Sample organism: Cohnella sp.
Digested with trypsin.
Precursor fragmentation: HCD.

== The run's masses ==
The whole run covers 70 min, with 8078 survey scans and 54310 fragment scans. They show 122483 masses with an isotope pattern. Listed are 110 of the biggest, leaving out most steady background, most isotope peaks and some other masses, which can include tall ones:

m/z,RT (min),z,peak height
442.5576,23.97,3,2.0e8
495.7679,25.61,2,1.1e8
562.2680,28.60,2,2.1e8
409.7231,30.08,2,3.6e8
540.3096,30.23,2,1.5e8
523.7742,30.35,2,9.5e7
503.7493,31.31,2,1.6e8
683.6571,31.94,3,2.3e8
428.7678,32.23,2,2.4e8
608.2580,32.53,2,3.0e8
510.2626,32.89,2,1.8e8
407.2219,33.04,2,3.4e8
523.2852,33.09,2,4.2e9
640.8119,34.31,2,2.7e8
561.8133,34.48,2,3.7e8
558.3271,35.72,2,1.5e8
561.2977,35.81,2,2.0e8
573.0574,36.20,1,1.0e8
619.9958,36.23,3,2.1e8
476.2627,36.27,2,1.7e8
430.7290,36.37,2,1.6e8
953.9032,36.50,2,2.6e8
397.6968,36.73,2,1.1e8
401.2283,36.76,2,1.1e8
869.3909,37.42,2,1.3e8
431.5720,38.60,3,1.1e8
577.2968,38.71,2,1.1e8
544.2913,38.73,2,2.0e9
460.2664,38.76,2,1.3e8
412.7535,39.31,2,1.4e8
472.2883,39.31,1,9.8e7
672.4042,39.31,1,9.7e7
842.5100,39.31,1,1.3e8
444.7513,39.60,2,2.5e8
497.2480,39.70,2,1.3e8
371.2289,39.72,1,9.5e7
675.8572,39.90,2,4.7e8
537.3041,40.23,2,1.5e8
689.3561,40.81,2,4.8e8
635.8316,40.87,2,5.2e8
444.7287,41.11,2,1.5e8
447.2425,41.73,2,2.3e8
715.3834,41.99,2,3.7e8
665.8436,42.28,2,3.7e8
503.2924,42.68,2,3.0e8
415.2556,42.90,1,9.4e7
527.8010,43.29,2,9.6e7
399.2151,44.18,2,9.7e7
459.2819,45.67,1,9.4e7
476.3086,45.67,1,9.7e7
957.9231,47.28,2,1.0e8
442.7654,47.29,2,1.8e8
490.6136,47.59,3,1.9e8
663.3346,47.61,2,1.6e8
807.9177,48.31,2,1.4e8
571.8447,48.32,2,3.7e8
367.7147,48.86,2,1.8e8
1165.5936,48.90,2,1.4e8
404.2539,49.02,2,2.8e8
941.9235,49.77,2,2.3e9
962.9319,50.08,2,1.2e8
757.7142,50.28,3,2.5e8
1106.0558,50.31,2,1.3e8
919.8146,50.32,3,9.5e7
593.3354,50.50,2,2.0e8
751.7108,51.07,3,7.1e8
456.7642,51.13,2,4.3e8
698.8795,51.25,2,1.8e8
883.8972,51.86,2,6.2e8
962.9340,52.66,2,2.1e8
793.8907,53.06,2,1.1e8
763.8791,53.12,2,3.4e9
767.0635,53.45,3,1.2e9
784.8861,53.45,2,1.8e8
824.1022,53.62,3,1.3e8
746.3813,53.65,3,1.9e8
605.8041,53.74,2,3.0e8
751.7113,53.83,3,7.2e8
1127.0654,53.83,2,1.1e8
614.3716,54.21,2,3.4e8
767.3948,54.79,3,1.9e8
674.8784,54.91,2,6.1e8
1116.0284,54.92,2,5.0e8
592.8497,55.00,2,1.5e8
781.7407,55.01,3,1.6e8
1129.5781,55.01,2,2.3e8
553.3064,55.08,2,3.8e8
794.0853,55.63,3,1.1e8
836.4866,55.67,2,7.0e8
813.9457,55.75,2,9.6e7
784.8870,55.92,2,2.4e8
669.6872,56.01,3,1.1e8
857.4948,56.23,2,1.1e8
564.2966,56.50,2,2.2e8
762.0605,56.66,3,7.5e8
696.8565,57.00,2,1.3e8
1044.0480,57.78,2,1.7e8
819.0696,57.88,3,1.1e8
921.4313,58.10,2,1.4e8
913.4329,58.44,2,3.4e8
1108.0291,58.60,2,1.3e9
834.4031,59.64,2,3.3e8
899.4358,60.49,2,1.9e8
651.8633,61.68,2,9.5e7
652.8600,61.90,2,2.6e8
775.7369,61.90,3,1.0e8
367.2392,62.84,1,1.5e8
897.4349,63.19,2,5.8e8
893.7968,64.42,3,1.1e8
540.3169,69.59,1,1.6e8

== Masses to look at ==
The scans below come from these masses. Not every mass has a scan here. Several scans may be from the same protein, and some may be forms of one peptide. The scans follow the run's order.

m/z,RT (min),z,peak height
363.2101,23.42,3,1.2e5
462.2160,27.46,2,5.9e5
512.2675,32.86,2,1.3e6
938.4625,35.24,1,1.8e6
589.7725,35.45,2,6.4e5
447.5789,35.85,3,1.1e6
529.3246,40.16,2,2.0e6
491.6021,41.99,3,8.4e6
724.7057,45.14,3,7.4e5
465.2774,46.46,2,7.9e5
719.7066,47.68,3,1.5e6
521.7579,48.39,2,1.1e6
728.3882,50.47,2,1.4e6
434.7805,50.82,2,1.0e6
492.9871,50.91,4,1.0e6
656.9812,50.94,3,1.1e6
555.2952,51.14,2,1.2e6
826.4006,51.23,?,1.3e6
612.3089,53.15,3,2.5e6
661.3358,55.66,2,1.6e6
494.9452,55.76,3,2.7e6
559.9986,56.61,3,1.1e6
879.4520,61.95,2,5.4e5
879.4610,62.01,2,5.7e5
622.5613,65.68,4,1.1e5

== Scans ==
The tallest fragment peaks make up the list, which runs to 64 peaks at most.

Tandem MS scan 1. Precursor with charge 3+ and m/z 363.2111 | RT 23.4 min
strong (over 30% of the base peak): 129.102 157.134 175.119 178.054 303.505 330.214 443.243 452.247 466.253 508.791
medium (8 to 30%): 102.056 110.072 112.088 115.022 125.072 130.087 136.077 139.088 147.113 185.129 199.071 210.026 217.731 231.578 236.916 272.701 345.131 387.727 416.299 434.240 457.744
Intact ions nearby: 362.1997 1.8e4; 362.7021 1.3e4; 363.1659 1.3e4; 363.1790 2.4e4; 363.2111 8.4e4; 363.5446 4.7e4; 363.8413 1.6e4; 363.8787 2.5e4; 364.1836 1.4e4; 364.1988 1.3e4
Rank 1: ALEDDKIKR (prob. 0.99)
Protein: ABC transporter substrate-binding protein (KB449_03590, A0ABT6TB83, Cohnella hashimotonis)
Fragment assignments:
y_1: 175.119
y_3: 416.299
y_4^2: 272.701
y_5^2: 330.214
y_6^2: 387.727
y_7^2: 452.247
y_8^2: 508.791
b_2: 185.129
y_7-18^2: 443.243
a_2: 157.134
E immonium: 102.056
R-17 immonium: 112.088

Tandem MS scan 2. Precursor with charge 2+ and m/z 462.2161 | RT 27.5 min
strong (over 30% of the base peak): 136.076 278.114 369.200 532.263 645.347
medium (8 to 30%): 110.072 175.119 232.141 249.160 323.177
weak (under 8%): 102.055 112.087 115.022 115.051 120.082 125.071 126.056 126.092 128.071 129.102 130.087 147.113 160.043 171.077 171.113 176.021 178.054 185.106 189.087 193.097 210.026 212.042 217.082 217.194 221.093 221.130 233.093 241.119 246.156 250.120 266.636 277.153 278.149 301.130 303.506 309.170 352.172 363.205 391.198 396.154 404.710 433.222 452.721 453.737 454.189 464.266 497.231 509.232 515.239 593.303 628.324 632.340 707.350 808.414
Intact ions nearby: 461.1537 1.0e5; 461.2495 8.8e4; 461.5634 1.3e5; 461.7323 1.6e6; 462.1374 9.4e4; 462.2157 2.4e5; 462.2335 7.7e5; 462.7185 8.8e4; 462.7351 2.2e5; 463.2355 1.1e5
Rank 1: SENEAFAR (prob. 0.75) or other (prob. 0.25)
Protein: a variant or close relative of Anti-sigma F factor (spoIIAB, A0A3D9I099, Cohnella phaseoli), if the peptide is right
Fragment assignments:
y_1: 175.119
y_2: 246.156
y_4: 464.266
y_5: 593.303
y_6: 707.350
b_2: 217.082
a_2: 189.087
E immonium: 102.055
R-17 immonium: 112.087
F immonium: 120.082

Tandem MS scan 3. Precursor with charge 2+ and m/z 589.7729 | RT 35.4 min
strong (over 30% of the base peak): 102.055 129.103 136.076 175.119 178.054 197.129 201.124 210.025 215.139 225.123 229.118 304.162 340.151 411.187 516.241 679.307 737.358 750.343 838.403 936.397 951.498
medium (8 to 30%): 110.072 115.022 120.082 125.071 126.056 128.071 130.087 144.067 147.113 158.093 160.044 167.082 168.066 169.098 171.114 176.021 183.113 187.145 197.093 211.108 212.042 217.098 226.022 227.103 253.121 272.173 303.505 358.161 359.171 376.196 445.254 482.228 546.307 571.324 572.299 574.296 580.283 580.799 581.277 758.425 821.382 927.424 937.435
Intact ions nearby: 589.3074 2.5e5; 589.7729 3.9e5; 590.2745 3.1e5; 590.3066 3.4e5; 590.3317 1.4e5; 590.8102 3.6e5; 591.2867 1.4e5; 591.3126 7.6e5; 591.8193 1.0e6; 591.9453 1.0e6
Rank 1: ELDAAYPDER (prob. 0.99)
Protein: Conserved virulence factor C family protein (KB449_04070, A0ABT6TBS9, Cohnella hashimotonis)
Fragment assignments:
y_1: 175.119
y_2: 304.162
y_4: 516.241
y_5: 679.307
y_5^2: 340.151
y_6: 750.343
y_7: 821.382
y_7^2: 411.187
y_8: 936.397
b_3: 358.161
y_1-17: 158.093
b_2-18: 225.123
b_5-18: 482.228
a_1: 102.055
a_2: 215.139
Y immonium: 136.076
Further peaks fit a co-eluting peptide: EVITYEQAAR (2+), giving b_2 229.118, y_4 445.254, y_5 574.296, y_6 737.358, y_7 838.403

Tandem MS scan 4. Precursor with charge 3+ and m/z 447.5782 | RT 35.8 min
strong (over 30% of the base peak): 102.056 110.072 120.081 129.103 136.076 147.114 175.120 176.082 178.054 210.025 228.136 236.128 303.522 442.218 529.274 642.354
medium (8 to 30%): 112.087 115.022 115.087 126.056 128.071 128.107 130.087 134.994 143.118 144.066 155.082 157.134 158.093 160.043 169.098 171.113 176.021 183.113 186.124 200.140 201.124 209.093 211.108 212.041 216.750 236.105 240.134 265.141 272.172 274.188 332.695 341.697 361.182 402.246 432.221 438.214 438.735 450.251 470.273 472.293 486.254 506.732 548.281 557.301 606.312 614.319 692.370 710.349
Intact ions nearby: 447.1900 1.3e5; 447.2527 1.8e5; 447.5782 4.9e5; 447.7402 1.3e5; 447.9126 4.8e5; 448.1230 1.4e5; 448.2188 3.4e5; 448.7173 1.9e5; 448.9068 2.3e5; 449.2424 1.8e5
Rank 1: LNVDEKLPAGER (prob. 0.99)
Protein: Conserved virulence factor C family protein (KB449_04070, A0ABT6TBS9, Cohnella hashimotonis)
Fragment assignments:
y_1: 175.120
y_3: 361.182
y_4: 432.221
y_5: 529.274
y_5^2: 265.141
y_6: 642.354
y_8^2: 450.251
y_10^2: 557.301
y_11^2: 614.319
b_2: 228.136
y_1-17: 158.093
b_2-17: 211.108
a_2: 200.140
DEKL internal: 486.254
E immonium: 102.056
R-17 immonium: 112.087

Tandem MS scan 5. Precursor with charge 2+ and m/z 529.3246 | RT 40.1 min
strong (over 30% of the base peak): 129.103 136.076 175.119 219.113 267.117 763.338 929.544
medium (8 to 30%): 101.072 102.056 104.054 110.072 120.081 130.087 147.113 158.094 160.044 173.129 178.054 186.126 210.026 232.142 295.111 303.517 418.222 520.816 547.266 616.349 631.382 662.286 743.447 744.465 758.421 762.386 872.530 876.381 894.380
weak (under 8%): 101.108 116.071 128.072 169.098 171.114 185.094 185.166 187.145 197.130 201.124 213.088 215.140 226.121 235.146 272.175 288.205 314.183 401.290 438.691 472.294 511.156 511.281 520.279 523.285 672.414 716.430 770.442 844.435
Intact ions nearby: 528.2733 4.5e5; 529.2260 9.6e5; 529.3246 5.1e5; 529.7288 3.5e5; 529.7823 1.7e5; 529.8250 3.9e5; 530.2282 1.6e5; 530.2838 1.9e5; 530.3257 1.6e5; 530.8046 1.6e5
Rank 1: KGQLTEILR (prob. 0.99)
Protein: Phenylalanine--tRNA ligase alpha subunit (pheS, A0ABT6TCX2, Cohnella hashimotonis)
Fragment assignments:
y_1: 175.119
y_2: 288.205
y_3: 401.290
y_5: 631.382
y_6: 744.465
y_7: 872.530
y_8: 929.544
b_2: 186.126
b_3: 314.183
b_7: 770.442
y_1-17: 158.094
b_2-17: 169.098
b_5-17: 511.281
a_1: 101.108
parent-17^2: 520.816
Q immonium: 101.072
E immonium: 102.056

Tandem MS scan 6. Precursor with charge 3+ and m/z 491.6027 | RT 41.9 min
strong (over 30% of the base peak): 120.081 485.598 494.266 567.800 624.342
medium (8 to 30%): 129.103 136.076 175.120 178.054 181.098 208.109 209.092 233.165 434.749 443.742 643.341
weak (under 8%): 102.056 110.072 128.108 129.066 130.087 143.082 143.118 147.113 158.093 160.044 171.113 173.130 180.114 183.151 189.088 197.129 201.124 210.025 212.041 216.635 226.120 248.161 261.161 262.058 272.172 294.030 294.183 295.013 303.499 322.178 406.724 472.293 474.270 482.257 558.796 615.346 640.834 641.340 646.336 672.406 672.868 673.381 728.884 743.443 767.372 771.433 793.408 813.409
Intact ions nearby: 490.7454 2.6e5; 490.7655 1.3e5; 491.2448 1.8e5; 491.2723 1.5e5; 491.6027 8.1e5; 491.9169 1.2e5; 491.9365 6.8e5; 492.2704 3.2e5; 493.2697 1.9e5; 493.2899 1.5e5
Rank 1: QPLFTSRPELER (prob. 0.99)
Protein: Anti-sigma F factor (spoIIAB, A0A3D9I099, Cohnella phaseoli)
Fragment assignments:
y_1: 175.120
y_5: 643.341
y_5^2: 322.178
y_7^2: 443.742
y_8^2: 494.266
y_9^2: 567.800
y_10^2: 624.342
y_11^2: 672.868
b_2: 226.120
y_1-17: 158.093
y_9-18^2: 558.796
b_2-18: 208.109
b_2-17: 209.092
b_7-18^2: 406.724
b_11-18^2: 640.834
parent-18^3: 485.598
TS internal: 189.088
LF-28 internal: 233.165
LF internal: 261.161
E immonium: 102.056
F immonium: 120.081
b_11-18^2 iso1: 641.340

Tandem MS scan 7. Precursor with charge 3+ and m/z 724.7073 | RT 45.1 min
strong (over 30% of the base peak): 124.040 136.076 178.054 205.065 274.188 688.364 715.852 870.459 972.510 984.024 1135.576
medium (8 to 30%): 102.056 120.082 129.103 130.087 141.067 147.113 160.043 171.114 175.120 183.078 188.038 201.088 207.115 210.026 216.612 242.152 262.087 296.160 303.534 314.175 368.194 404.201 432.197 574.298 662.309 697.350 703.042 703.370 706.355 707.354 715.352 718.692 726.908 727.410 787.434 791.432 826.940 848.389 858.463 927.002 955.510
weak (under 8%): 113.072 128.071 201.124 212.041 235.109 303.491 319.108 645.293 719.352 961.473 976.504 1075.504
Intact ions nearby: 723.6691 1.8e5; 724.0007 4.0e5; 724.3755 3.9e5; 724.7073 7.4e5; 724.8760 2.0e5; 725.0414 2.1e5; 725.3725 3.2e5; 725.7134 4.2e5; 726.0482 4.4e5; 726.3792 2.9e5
Rank 1: GM[Oxidation]GGLSAEERPVIGQVANDVR via the M+1 peak (prob. 0.99)
Protein: Phenylalanine--tRNA ligase alpha subunit (pheS, A0ABT6TCX2, Cohnella hashimotonis)
Fragment assignments:
y_1: 175.120
y_2: 274.188
y_5: 574.298
y_13^2: 726.908
y_14^2: 791.432
y_15^2: 826.940
y_16^2: 870.459
y_17^2: 927.002
y_18^2: 955.510
y_19^2: 984.024
b_2: 205.065
b_3: 262.087
b_4: 319.108
b_5: 432.197
b_2-64: 141.067
b_5-64: 368.194
a_5: 404.201
parent-64^3: 703.042
parent-17^3: 718.692
E immonium: 102.056
y_13^2 iso1: 727.410

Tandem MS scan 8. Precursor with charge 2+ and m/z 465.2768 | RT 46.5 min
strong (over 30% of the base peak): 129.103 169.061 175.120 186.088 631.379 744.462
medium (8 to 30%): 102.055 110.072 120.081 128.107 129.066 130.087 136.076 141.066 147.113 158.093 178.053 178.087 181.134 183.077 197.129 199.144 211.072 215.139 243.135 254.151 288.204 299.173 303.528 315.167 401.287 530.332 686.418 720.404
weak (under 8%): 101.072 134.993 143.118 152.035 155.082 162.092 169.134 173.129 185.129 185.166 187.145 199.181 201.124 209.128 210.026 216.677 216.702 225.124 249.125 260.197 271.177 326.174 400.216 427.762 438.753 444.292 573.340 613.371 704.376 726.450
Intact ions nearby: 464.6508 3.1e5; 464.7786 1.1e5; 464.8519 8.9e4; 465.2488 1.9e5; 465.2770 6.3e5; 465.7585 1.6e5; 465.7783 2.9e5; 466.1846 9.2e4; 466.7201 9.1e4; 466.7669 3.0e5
Relative to scan 5, the neutral mass is about 128.10 Da lighter. Shared peaks include scan 5's y_1, y_2, y_3, y_5 and y_6. Shifted by that mass: scan 5's b_3 to 186.088 (b_2 here).
Rank 1: GQLTEILR (prob. 0.98)
Protein: Phenylalanine--tRNA ligase alpha subunit (pheS, A0ABT6TCX2, Cohnella hashimotonis)
Fragment assignments:
y_1: 175.120
y_2: 288.204
y_3: 401.287
y_4: 530.332
y_5: 631.379
y_6: 744.462
b_2: 186.088
b_3: 299.173
b_4: 400.216
y_5-18: 613.371
y_6-18: 726.450
y_7-18^2: 427.762
b_2-17: 169.061
a_2: 158.093
a_3: 271.177
LT-28 internal: 187.145
LT-18 internal: 197.129
LT internal: 215.139
EI-18 internal: 225.124
EI internal: 243.135
Q immonium: 101.072
E immonium: 102.055

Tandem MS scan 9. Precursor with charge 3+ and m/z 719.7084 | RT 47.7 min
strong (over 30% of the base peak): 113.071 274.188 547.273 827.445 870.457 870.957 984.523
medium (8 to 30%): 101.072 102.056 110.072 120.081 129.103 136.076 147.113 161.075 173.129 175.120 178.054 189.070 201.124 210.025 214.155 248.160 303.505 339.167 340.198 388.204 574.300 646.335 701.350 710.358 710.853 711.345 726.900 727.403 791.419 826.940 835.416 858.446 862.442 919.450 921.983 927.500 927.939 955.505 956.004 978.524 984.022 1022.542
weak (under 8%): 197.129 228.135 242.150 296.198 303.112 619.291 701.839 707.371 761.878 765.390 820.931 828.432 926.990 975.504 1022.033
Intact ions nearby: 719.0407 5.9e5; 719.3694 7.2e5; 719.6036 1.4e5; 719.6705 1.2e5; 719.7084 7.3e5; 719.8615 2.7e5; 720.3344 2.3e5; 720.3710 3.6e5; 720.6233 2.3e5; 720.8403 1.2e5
Rank 1: GMGGLSAEERPVIGQVANDVR via the M+2 peak (prob. 0.99)
Protein: Phenylalanine--tRNA ligase alpha subunit (pheS, A0ABT6TCX2, Cohnella hashimotonis)
Fragment assignments:
y_1: 175.120
y_2: 274.188
y_5: 574.300
y_8: 858.446
y_13^2: 726.900
y_16^2: 870.457
y_17^2: 926.990
y_18^2: 955.505
y_19^2: 984.022
b_2: 189.070
b_4: 303.112
b_16^2: 791.419
b_17^2: 826.940
y_19-17^2: 975.504
a_2: 161.075
GGL internal: 228.135
Q immonium: 101.072
E immonium: 102.056
y_13^2 iso1: 727.403
b_17^2 iso1: 827.445
y_16^2 iso1: 870.957
y_17^2 iso1: 927.500
y_18^2 iso1: 956.004
y_19^2 iso1: 984.523

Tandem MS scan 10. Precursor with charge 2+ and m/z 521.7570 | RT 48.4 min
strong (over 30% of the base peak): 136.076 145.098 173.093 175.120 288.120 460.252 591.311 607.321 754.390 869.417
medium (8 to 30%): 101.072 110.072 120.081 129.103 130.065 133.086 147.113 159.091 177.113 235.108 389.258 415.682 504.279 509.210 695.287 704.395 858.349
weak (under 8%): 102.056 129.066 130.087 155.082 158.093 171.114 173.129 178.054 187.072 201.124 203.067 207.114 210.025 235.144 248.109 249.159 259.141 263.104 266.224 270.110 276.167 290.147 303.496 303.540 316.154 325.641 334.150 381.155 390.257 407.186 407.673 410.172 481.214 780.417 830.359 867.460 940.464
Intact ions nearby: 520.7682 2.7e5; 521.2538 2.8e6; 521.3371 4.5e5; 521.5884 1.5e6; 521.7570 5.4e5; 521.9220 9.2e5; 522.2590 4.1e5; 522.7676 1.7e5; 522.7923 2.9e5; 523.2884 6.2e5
Rank 1: TADFFAVDR via the M+1 peak (prob. 0.99)
Protein: Conserved virulence factor C family protein (KB449_04070, A0ABT6TBS9, Cohnella hashimotonis)
Fragment assignments:
y_1: 175.120
y_2: 290.147
y_4: 460.252
y_5: 607.321
y_6: 754.390
y_7: 869.417
y_8: 940.464
b_2: 173.093
b_3: 288.120
y_1-17: 158.093
b_2-18: 155.082
b_3-18: 270.110
a_2: 145.098
AV internal: 171.114
AD internal: 187.072
DF-28 internal: 235.108
DF internal: 263.104
DFF internal: 410.172
F immonium: 120.081

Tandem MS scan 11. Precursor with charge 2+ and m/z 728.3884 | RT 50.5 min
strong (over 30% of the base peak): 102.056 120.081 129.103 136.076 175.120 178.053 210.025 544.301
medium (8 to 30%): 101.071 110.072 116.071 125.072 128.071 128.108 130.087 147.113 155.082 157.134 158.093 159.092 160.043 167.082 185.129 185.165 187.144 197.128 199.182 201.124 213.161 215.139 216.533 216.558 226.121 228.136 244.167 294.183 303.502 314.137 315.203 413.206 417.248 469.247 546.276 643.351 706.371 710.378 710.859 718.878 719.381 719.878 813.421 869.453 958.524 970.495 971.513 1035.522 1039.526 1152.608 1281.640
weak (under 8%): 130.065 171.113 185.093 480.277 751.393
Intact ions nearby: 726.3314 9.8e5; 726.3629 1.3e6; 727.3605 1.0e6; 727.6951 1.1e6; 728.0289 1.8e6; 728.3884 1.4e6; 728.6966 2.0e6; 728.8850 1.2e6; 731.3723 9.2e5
Rank 1: [Gln->pyro-Glu]-QPLFTSRPELER (prob. 0.90)
Protein: Anti-sigma F factor (spoIIAB, A0A3D9I099, Cohnella phaseoli)
Fragment assignments:
y_1: 175.120
y_3: 417.248
y_5: 643.351
b_4: 469.247
b_7: 813.421
b_9: 1039.526
b_10: 1152.608
b_11: 1281.640
y_1-17: 158.093
y_7-17: 869.453
y_8-17: 970.495
a_3: 294.183
parent-18^2: 719.381
parent-17^2: 719.878
Q immonium: 101.071
E immonium: 102.056
F immonium: 120.081

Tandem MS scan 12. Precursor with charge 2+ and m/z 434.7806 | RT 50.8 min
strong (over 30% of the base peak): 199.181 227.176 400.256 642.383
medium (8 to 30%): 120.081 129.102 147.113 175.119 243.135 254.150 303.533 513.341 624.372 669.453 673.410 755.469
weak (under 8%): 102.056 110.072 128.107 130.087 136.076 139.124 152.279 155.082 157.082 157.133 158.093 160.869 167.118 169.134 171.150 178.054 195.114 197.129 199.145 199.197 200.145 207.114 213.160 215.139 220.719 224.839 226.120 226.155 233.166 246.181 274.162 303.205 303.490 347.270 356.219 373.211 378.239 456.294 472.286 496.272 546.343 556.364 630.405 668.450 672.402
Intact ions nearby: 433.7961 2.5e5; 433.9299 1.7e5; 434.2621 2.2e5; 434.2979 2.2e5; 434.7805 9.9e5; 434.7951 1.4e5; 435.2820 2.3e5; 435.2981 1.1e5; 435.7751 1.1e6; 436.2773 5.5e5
Rank 1: LLEIPGVK (prob. 0.98)
Protein: Conserved virulence factor C family protein (KB449_04070, A0ABT6TBS9, Cohnella hashimotonis)
Fragment assignments:
y_1: 147.113
y_2: 246.181
y_3: 303.205
y_4: 400.256
y_5: 513.341
y_6: 642.383
y_7: 755.469
y_7^2: 378.239
b_2: 227.176
b_3: 356.219
y_1-18: 129.102
y_1-17: 130.087
y_6-18: 624.372
a_2: 199.181
PG internal: 155.082
LE-28 internal: 215.139
LE internal: 243.135
PGV internal: 254.150
E immonium: 102.056

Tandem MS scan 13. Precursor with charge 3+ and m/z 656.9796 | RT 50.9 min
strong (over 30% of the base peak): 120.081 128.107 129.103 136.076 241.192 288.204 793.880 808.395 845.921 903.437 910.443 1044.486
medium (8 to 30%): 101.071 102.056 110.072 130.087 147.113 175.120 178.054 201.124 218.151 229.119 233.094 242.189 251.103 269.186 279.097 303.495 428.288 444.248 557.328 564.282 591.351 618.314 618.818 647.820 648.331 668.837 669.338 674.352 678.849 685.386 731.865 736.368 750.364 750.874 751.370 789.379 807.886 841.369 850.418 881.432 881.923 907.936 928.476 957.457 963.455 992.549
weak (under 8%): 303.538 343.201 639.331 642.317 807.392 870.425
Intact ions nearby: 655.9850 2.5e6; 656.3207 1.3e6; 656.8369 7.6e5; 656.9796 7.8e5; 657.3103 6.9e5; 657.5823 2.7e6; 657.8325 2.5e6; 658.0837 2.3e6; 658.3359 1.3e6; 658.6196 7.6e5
Rank 1: YDIDDIRHFYNNDLR (prob. 0.99)
Protein: Phenylalanine--tRNA ligase alpha subunit (pheS, A0ABT6TCX2, Cohnella hashimotonis)
Fragment assignments:
y_1: 175.120
y_2: 288.204
y_10^2: 674.352
y_11^2: 731.865
y_12^2: 789.379
y_13^2: 845.921
y_13^3: 564.282
y_14^2: 903.437
b_2: 279.097
b_13^2: 841.369
a_2: 251.103
H immonium: 110.072
F immonium: 120.081
Y immonium: 136.076

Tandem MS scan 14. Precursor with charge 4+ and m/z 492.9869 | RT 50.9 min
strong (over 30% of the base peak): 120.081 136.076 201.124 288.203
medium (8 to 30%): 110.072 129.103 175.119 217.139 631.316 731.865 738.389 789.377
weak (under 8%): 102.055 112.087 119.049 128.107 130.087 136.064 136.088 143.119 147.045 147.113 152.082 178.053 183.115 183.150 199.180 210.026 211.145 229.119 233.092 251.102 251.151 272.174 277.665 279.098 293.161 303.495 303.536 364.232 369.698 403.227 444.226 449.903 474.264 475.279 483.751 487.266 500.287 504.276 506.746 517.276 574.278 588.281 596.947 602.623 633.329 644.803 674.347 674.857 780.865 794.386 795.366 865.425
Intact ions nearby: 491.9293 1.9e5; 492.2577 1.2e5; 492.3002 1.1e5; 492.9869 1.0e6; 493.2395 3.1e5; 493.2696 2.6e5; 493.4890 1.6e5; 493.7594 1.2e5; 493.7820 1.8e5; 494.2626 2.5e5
Same neutral mass as scan 13, at another charge and at about the same time. Shared peaks include that scan's b_2, y_1, y_2, y_10^2, y_11^2 and y_12^2.
Rank 1: YDIDDIRHFYNNDLR (prob. 0.99)
Protein: Phenylalanine--tRNA ligase alpha subunit (pheS, A0ABT6TCX2, Cohnella hashimotonis)
Fragment assignments:
y_1: 175.119
y_2: 288.203
y_3: 403.227
y_4: 517.276
y_5: 631.316
y_6: 794.386
y_10^2: 674.347
y_10^3: 449.903
y_11^2: 731.865
y_12^2: 789.377
y_14^3: 602.623
b_2: 279.098
b_9^2: 588.281
y_12-17^2: 780.865
a_2: 251.102
DI-28 internal: 201.124
DI internal: 229.119
H immonium: 110.072
R-17 immonium: 112.087
F immonium: 120.081
Y immonium: 136.076

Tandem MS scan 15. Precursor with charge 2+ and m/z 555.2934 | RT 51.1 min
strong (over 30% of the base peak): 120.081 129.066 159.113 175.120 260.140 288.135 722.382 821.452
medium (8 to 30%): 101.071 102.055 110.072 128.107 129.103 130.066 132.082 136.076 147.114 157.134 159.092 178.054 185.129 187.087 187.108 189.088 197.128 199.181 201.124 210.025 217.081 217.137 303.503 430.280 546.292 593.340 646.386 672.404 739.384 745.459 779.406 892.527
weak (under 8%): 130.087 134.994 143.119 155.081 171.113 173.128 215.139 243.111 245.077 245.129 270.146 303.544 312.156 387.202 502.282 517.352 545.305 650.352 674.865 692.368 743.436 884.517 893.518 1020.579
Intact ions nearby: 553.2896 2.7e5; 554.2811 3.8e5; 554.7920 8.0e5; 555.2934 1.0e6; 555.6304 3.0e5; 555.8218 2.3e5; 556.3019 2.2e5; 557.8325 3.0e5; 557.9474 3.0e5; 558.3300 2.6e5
Rank 1: TWVEYALAR via the M+1 peak (prob. 0.99)
Protein: Gfo/Idh/MocA family oxidoreductase (KB449_20025, A0ABT6TMX5, Cohnella hashimotonis)
Fragment assignments:
y_1: 175.120
y_4: 430.280
y_5: 593.340
y_6: 722.382
y_7: 821.452
b_2: 288.135
b_3: 387.202
a_2: 260.140
E immonium: 102.055
Y immonium: 136.076
W immonium: 159.092

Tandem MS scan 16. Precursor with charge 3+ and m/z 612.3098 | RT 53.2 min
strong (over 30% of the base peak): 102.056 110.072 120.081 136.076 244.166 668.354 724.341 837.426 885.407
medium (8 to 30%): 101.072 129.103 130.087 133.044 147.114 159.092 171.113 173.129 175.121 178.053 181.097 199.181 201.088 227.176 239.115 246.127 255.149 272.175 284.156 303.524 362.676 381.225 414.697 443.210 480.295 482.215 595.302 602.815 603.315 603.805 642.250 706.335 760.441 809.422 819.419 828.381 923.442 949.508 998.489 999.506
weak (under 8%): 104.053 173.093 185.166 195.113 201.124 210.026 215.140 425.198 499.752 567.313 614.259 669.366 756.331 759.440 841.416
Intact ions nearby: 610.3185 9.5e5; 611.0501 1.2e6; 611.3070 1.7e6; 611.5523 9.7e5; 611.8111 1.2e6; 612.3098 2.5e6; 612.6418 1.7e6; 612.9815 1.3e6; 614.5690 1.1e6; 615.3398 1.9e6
Rank 1: HTGWIEILGC[Carbamidomethyl]GMVHPK (prob. 0.99)
Protein: a variant or close relative of Phenylalanine--tRNA ligase alpha subunit (pheS, A0ABT6TCX2, Cohnella hashimotonis)
Fragment assignments:
y_1: 147.114
y_2: 244.166
y_3: 381.225
y_4: 480.295
y_6: 668.354
y_7: 828.381
y_7^2: 414.697
y_8: 885.407
y_8^2: 443.210
y_9: 998.489
y_9^2: 499.752
b_2: 239.115
b_4: 482.215
b_5: 595.302
b_6: 724.341
b_6^2: 362.676
b_7: 837.426
y_1-18: 129.103
y_1-17: 130.087
b_6-18: 706.335
b_7-18: 819.419
LG internal: 171.113
IL-28 internal: 199.181
IL internal: 227.176
GMVH internal: 425.198
E immonium: 102.056
M immonium: 104.053
H immonium: 110.072
C(cam) immonium: 133.044
W immonium: 159.092

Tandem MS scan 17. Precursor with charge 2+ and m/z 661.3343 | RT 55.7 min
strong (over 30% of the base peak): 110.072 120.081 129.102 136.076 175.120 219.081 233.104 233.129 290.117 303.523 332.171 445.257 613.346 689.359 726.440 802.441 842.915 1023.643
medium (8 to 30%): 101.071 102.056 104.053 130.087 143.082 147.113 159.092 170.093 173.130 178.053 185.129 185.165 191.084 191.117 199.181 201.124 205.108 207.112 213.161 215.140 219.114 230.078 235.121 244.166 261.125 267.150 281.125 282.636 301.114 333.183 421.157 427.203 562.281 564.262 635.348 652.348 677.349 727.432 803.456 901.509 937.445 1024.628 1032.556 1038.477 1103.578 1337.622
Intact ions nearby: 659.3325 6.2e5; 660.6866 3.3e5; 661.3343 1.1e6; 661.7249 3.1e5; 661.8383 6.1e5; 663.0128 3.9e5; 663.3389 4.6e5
Rank 1: SMAMVLGAIDSAR (prob. 0.99)
Protein: Gfo/Idh/MocA family oxidoreductase (KB449_20025, A0ABT6TMX5, Cohnella hashimotonis)
Fragment assignments:
y_1: 175.120
y_3: 333.183
y_7: 689.359
y_8: 802.441
y_9: 901.509
y_10: 1032.556
y_11: 1103.578
b_2: 219.081
b_3: 290.117
b_4: 421.157
a_2: 191.084
M immonium: 104.053

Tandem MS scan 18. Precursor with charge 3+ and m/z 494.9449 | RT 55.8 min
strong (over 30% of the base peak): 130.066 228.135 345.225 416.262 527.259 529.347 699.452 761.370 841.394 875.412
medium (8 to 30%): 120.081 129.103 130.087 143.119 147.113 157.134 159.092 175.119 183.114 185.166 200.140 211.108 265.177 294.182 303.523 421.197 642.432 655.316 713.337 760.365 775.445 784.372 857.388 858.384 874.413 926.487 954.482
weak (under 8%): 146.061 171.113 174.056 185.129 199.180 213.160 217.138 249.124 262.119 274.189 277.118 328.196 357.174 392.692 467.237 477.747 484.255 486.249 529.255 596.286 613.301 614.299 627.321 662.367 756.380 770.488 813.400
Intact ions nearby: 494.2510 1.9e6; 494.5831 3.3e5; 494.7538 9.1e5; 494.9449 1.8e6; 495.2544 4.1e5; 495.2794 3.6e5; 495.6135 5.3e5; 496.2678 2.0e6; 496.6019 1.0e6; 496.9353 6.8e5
Rank 1: RPSADWAGILAAVR (prob. 0.99)
Protein: Conserved virulence factor C family protein (KB449_04070, A0ABT6TBS9, Cohnella hashimotonis)
Fragment assignments:
y_1: 175.119
y_2: 274.189
y_3: 345.225
y_4: 416.262
y_5: 529.347
y_5^2: 265.177
y_6: 642.432
y_7: 699.452
y_8: 770.488
b_5: 527.259
b_6: 713.337
b_6^2: 357.174
b_7: 784.372
b_7^2: 392.692
b_8: 841.394
b_8^2: 421.197
b_9: 954.482
b_9^2: 477.747
y_3-17: 328.196
a_7: 756.380
a_8: 813.400
a_9: 926.487
GI-28 internal: 143.119
LA-28 internal: 157.134
GI internal: 171.113
LA internal: 185.129
W immonium: 159.092

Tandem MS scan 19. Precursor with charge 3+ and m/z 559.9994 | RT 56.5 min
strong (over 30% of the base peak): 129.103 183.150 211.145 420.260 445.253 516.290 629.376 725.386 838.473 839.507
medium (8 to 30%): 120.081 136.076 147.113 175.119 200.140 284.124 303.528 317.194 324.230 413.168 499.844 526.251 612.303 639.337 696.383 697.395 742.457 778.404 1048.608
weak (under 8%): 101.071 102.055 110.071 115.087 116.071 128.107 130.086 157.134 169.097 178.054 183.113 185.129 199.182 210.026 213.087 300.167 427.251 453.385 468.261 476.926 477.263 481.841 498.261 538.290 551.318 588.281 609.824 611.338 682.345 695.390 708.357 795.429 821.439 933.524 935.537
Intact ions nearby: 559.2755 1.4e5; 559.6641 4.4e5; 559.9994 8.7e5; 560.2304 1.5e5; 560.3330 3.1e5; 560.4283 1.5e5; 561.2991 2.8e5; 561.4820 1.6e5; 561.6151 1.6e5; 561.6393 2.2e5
Rank 1: AKPDAELLPLLAQAAR via the M+1 peak (prob. 0.98)
Protein: Conserved virulence factor C family protein (KB449_04070, A0ABT6TBS9, Cohnella hashimotonis)
Fragment assignments:
y_1: 175.119
y_3: 317.194
y_4: 445.253
y_5: 516.290
y_6: 629.376
y_7: 742.457
y_8: 839.507
y_8^2: 420.260
b_2: 200.140
b_6: 612.303
b_7: 725.386
b_8: 838.473
b_9^2: 468.261
b_10: 1048.608
y_3-17: 300.167
b_2-17: 183.113
b_7-17: 708.357
b_8-17: 821.439
a_7: 697.395
LA-28 internal: 157.134
LP-28 internal: 183.150
LA internal: 185.129
LP internal: 211.145
PD internal: 213.087
PDA internal: 284.124
LLP internal: 324.230
PDAE internal: 413.168
PDAEL internal: 526.251
PDAELL internal: 639.337
Q immonium: 101.071
E immonium: 102.055

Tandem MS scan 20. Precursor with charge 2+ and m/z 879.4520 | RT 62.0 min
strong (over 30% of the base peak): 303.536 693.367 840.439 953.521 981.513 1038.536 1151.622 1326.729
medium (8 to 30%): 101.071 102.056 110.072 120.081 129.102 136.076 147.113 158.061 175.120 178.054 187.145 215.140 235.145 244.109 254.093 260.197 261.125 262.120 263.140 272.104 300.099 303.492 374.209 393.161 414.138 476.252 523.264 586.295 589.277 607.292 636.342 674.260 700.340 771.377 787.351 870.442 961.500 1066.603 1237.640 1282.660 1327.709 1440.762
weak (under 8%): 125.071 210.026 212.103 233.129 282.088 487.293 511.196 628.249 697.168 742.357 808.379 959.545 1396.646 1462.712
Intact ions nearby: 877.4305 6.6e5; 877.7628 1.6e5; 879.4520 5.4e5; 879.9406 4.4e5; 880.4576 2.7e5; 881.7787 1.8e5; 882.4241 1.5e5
Rank 1: TIFNMLGPLANPAGADR (prob. 0.90)
Protein: Anthranilate phosphoribosyltransferase (trpD, A0ABT6TF76, Cohnella hashimotonis)
Fragment assignments:
y_1: 175.120
y_6: 586.295
y_7: 700.340
y_8: 771.377
y_10: 981.513
y_11: 1038.536
y_12: 1151.622
y_13: 1282.660
b_2: 215.140
b_4: 476.252
b_5: 607.292
b_5-18: 589.277
a_2: 187.145
FNM internal: 393.161
F immonium: 120.081

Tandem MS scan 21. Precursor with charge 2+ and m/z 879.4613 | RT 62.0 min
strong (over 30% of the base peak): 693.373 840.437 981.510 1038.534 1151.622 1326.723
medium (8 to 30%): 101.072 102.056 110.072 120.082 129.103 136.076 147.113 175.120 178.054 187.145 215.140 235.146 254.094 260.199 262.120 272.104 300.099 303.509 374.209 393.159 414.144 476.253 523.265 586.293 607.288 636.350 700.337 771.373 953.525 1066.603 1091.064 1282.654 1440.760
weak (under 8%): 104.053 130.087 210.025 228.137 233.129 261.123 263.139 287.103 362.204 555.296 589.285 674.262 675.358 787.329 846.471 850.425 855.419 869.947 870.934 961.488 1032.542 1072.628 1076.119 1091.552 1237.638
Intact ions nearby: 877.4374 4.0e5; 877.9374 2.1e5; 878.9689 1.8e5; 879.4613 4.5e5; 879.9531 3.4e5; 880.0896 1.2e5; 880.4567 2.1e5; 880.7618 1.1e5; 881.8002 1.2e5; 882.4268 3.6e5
The same precursor as scan 20 and at about the same time. The peaks in common include scan 20's y_1, y_6, y_7, y_8, y_10, y_11, y_12 and y_13.
Rank 1: TIFNMLGPLANPAGADR (prob. 0.99)
Protein: Anthranilate phosphoribosyltransferase (trpD, A0ABT6TF76, Cohnella hashimotonis)
Fragment assignments:
y_1: 175.120
y_6: 586.293
y_7: 700.337
y_8: 771.373
y_10: 981.510
y_11: 1038.534
y_12: 1151.622
y_13: 1282.654
b_2: 215.140
b_3: 362.204
b_4: 476.253
b_5: 607.288
b_5-18: 589.285
a_2: 187.145
parent-17^2: 870.934
FN internal: 262.120
FNM internal: 393.159
M immonium: 104.053
F immonium: 120.082

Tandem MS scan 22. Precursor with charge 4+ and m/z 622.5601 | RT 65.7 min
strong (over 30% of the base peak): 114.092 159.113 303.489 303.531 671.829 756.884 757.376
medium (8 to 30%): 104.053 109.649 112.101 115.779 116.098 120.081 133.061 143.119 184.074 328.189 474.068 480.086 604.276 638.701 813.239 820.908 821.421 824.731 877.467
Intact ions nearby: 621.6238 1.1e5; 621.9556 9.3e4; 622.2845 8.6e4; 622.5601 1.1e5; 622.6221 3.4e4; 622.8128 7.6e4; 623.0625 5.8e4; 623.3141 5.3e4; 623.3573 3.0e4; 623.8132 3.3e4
Rank 1: no peptide assigned

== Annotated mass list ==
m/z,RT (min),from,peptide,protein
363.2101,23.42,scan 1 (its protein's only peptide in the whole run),ALEDDKIKR,ABC transporter substrate-binding protein (A0ABT6TB83) (rests on one peptide)
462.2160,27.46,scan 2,SENEAFAR (uncertain),"a variant or close relative of spoIIAB, if the peptide is right"
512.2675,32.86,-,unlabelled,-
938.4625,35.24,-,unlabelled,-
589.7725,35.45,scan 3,ELDAAYPDER,Conserved virulence factor C family protein (A0ABT6TBS9)
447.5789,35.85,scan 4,LNVDEKLPAGER,Conserved virulence factor C family protein (A0ABT6TBS9)
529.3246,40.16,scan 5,KGQLTEILR,pheS
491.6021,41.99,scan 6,QPLFTSRPELER,spoIIAB
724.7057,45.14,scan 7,GM[Oxidation]GGLSAEERPVIGQVANDVR via the M+1 peak,pheS
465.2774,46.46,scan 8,GQLTEILR,pheS
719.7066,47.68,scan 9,GMGGLSAEERPVIGQVANDVR via the M+2 peak,pheS
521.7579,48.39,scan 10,TADFFAVDR via the M+1 peak,Conserved virulence factor C family protein (A0ABT6TBS9)
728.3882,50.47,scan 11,[Gln->pyro-Glu]-QPLFTSRPELER,spoIIAB
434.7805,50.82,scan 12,LLEIPGVK,Conserved virulence factor C family protein (A0ABT6TBS9)
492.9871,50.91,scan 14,YDIDDIRHFYNNDLR,pheS
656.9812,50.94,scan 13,YDIDDIRHFYNNDLR,pheS
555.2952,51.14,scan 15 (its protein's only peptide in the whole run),TWVEYALAR via the M+1 peak,Gfo/Idh/MocA family oxidoreductase (A0ABT6TMX5) (rests on one peptide)
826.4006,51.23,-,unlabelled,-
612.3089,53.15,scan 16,HTGWIEILGC[Carbamidomethyl]GMVHPK,a variant or close relative of pheS
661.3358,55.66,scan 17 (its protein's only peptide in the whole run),SMAMVLGAIDSAR,Gfo/Idh/MocA family oxidoreductase (A0ABT6TMX5) (rests on one peptide)
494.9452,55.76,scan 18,RPSADWAGILAAVR,Conserved virulence factor C family protein (A0ABT6TBS9)
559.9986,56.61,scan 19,AKPDAELLPLLAQAAR via the M+1 peak,Conserved virulence factor C family protein (A0ABT6TBS9)
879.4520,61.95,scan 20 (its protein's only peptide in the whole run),TIFNMLGPLANPAGADR,trpD (rests on one peptide)
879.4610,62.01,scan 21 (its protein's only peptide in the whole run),TIFNMLGPLANPAGADR,trpD (rests on one peptide)
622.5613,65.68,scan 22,unlabelled,-

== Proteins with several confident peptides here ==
- Scans 3, 4, 10, 12, 18 and 19: 6 peptides of Conserved virulence factor C family protein (KB449_04070, A0ABT6TBS9, Cohnella hashimotonis). These scans cover residues 17-28, 46-53, 58-80, 174-183 and 240-255 of its 395 residues.
- Scans 5, 7, 8, 9, 13, 14 and 16: 5 peptides of Phenylalanine--tRNA ligase alpha subunit (pheS, A0ABT6TCX2, Cohnella hashimotonis) or of its close relatives.
- Scans 15 and 17: 2 peptides of Gfo/Idh/MocA family oxidoreductase (KB449_20025, A0ABT6TMX5, Cohnella hashimotonis). These scans cover residues 17-25 and 320-332 of its 343 residues.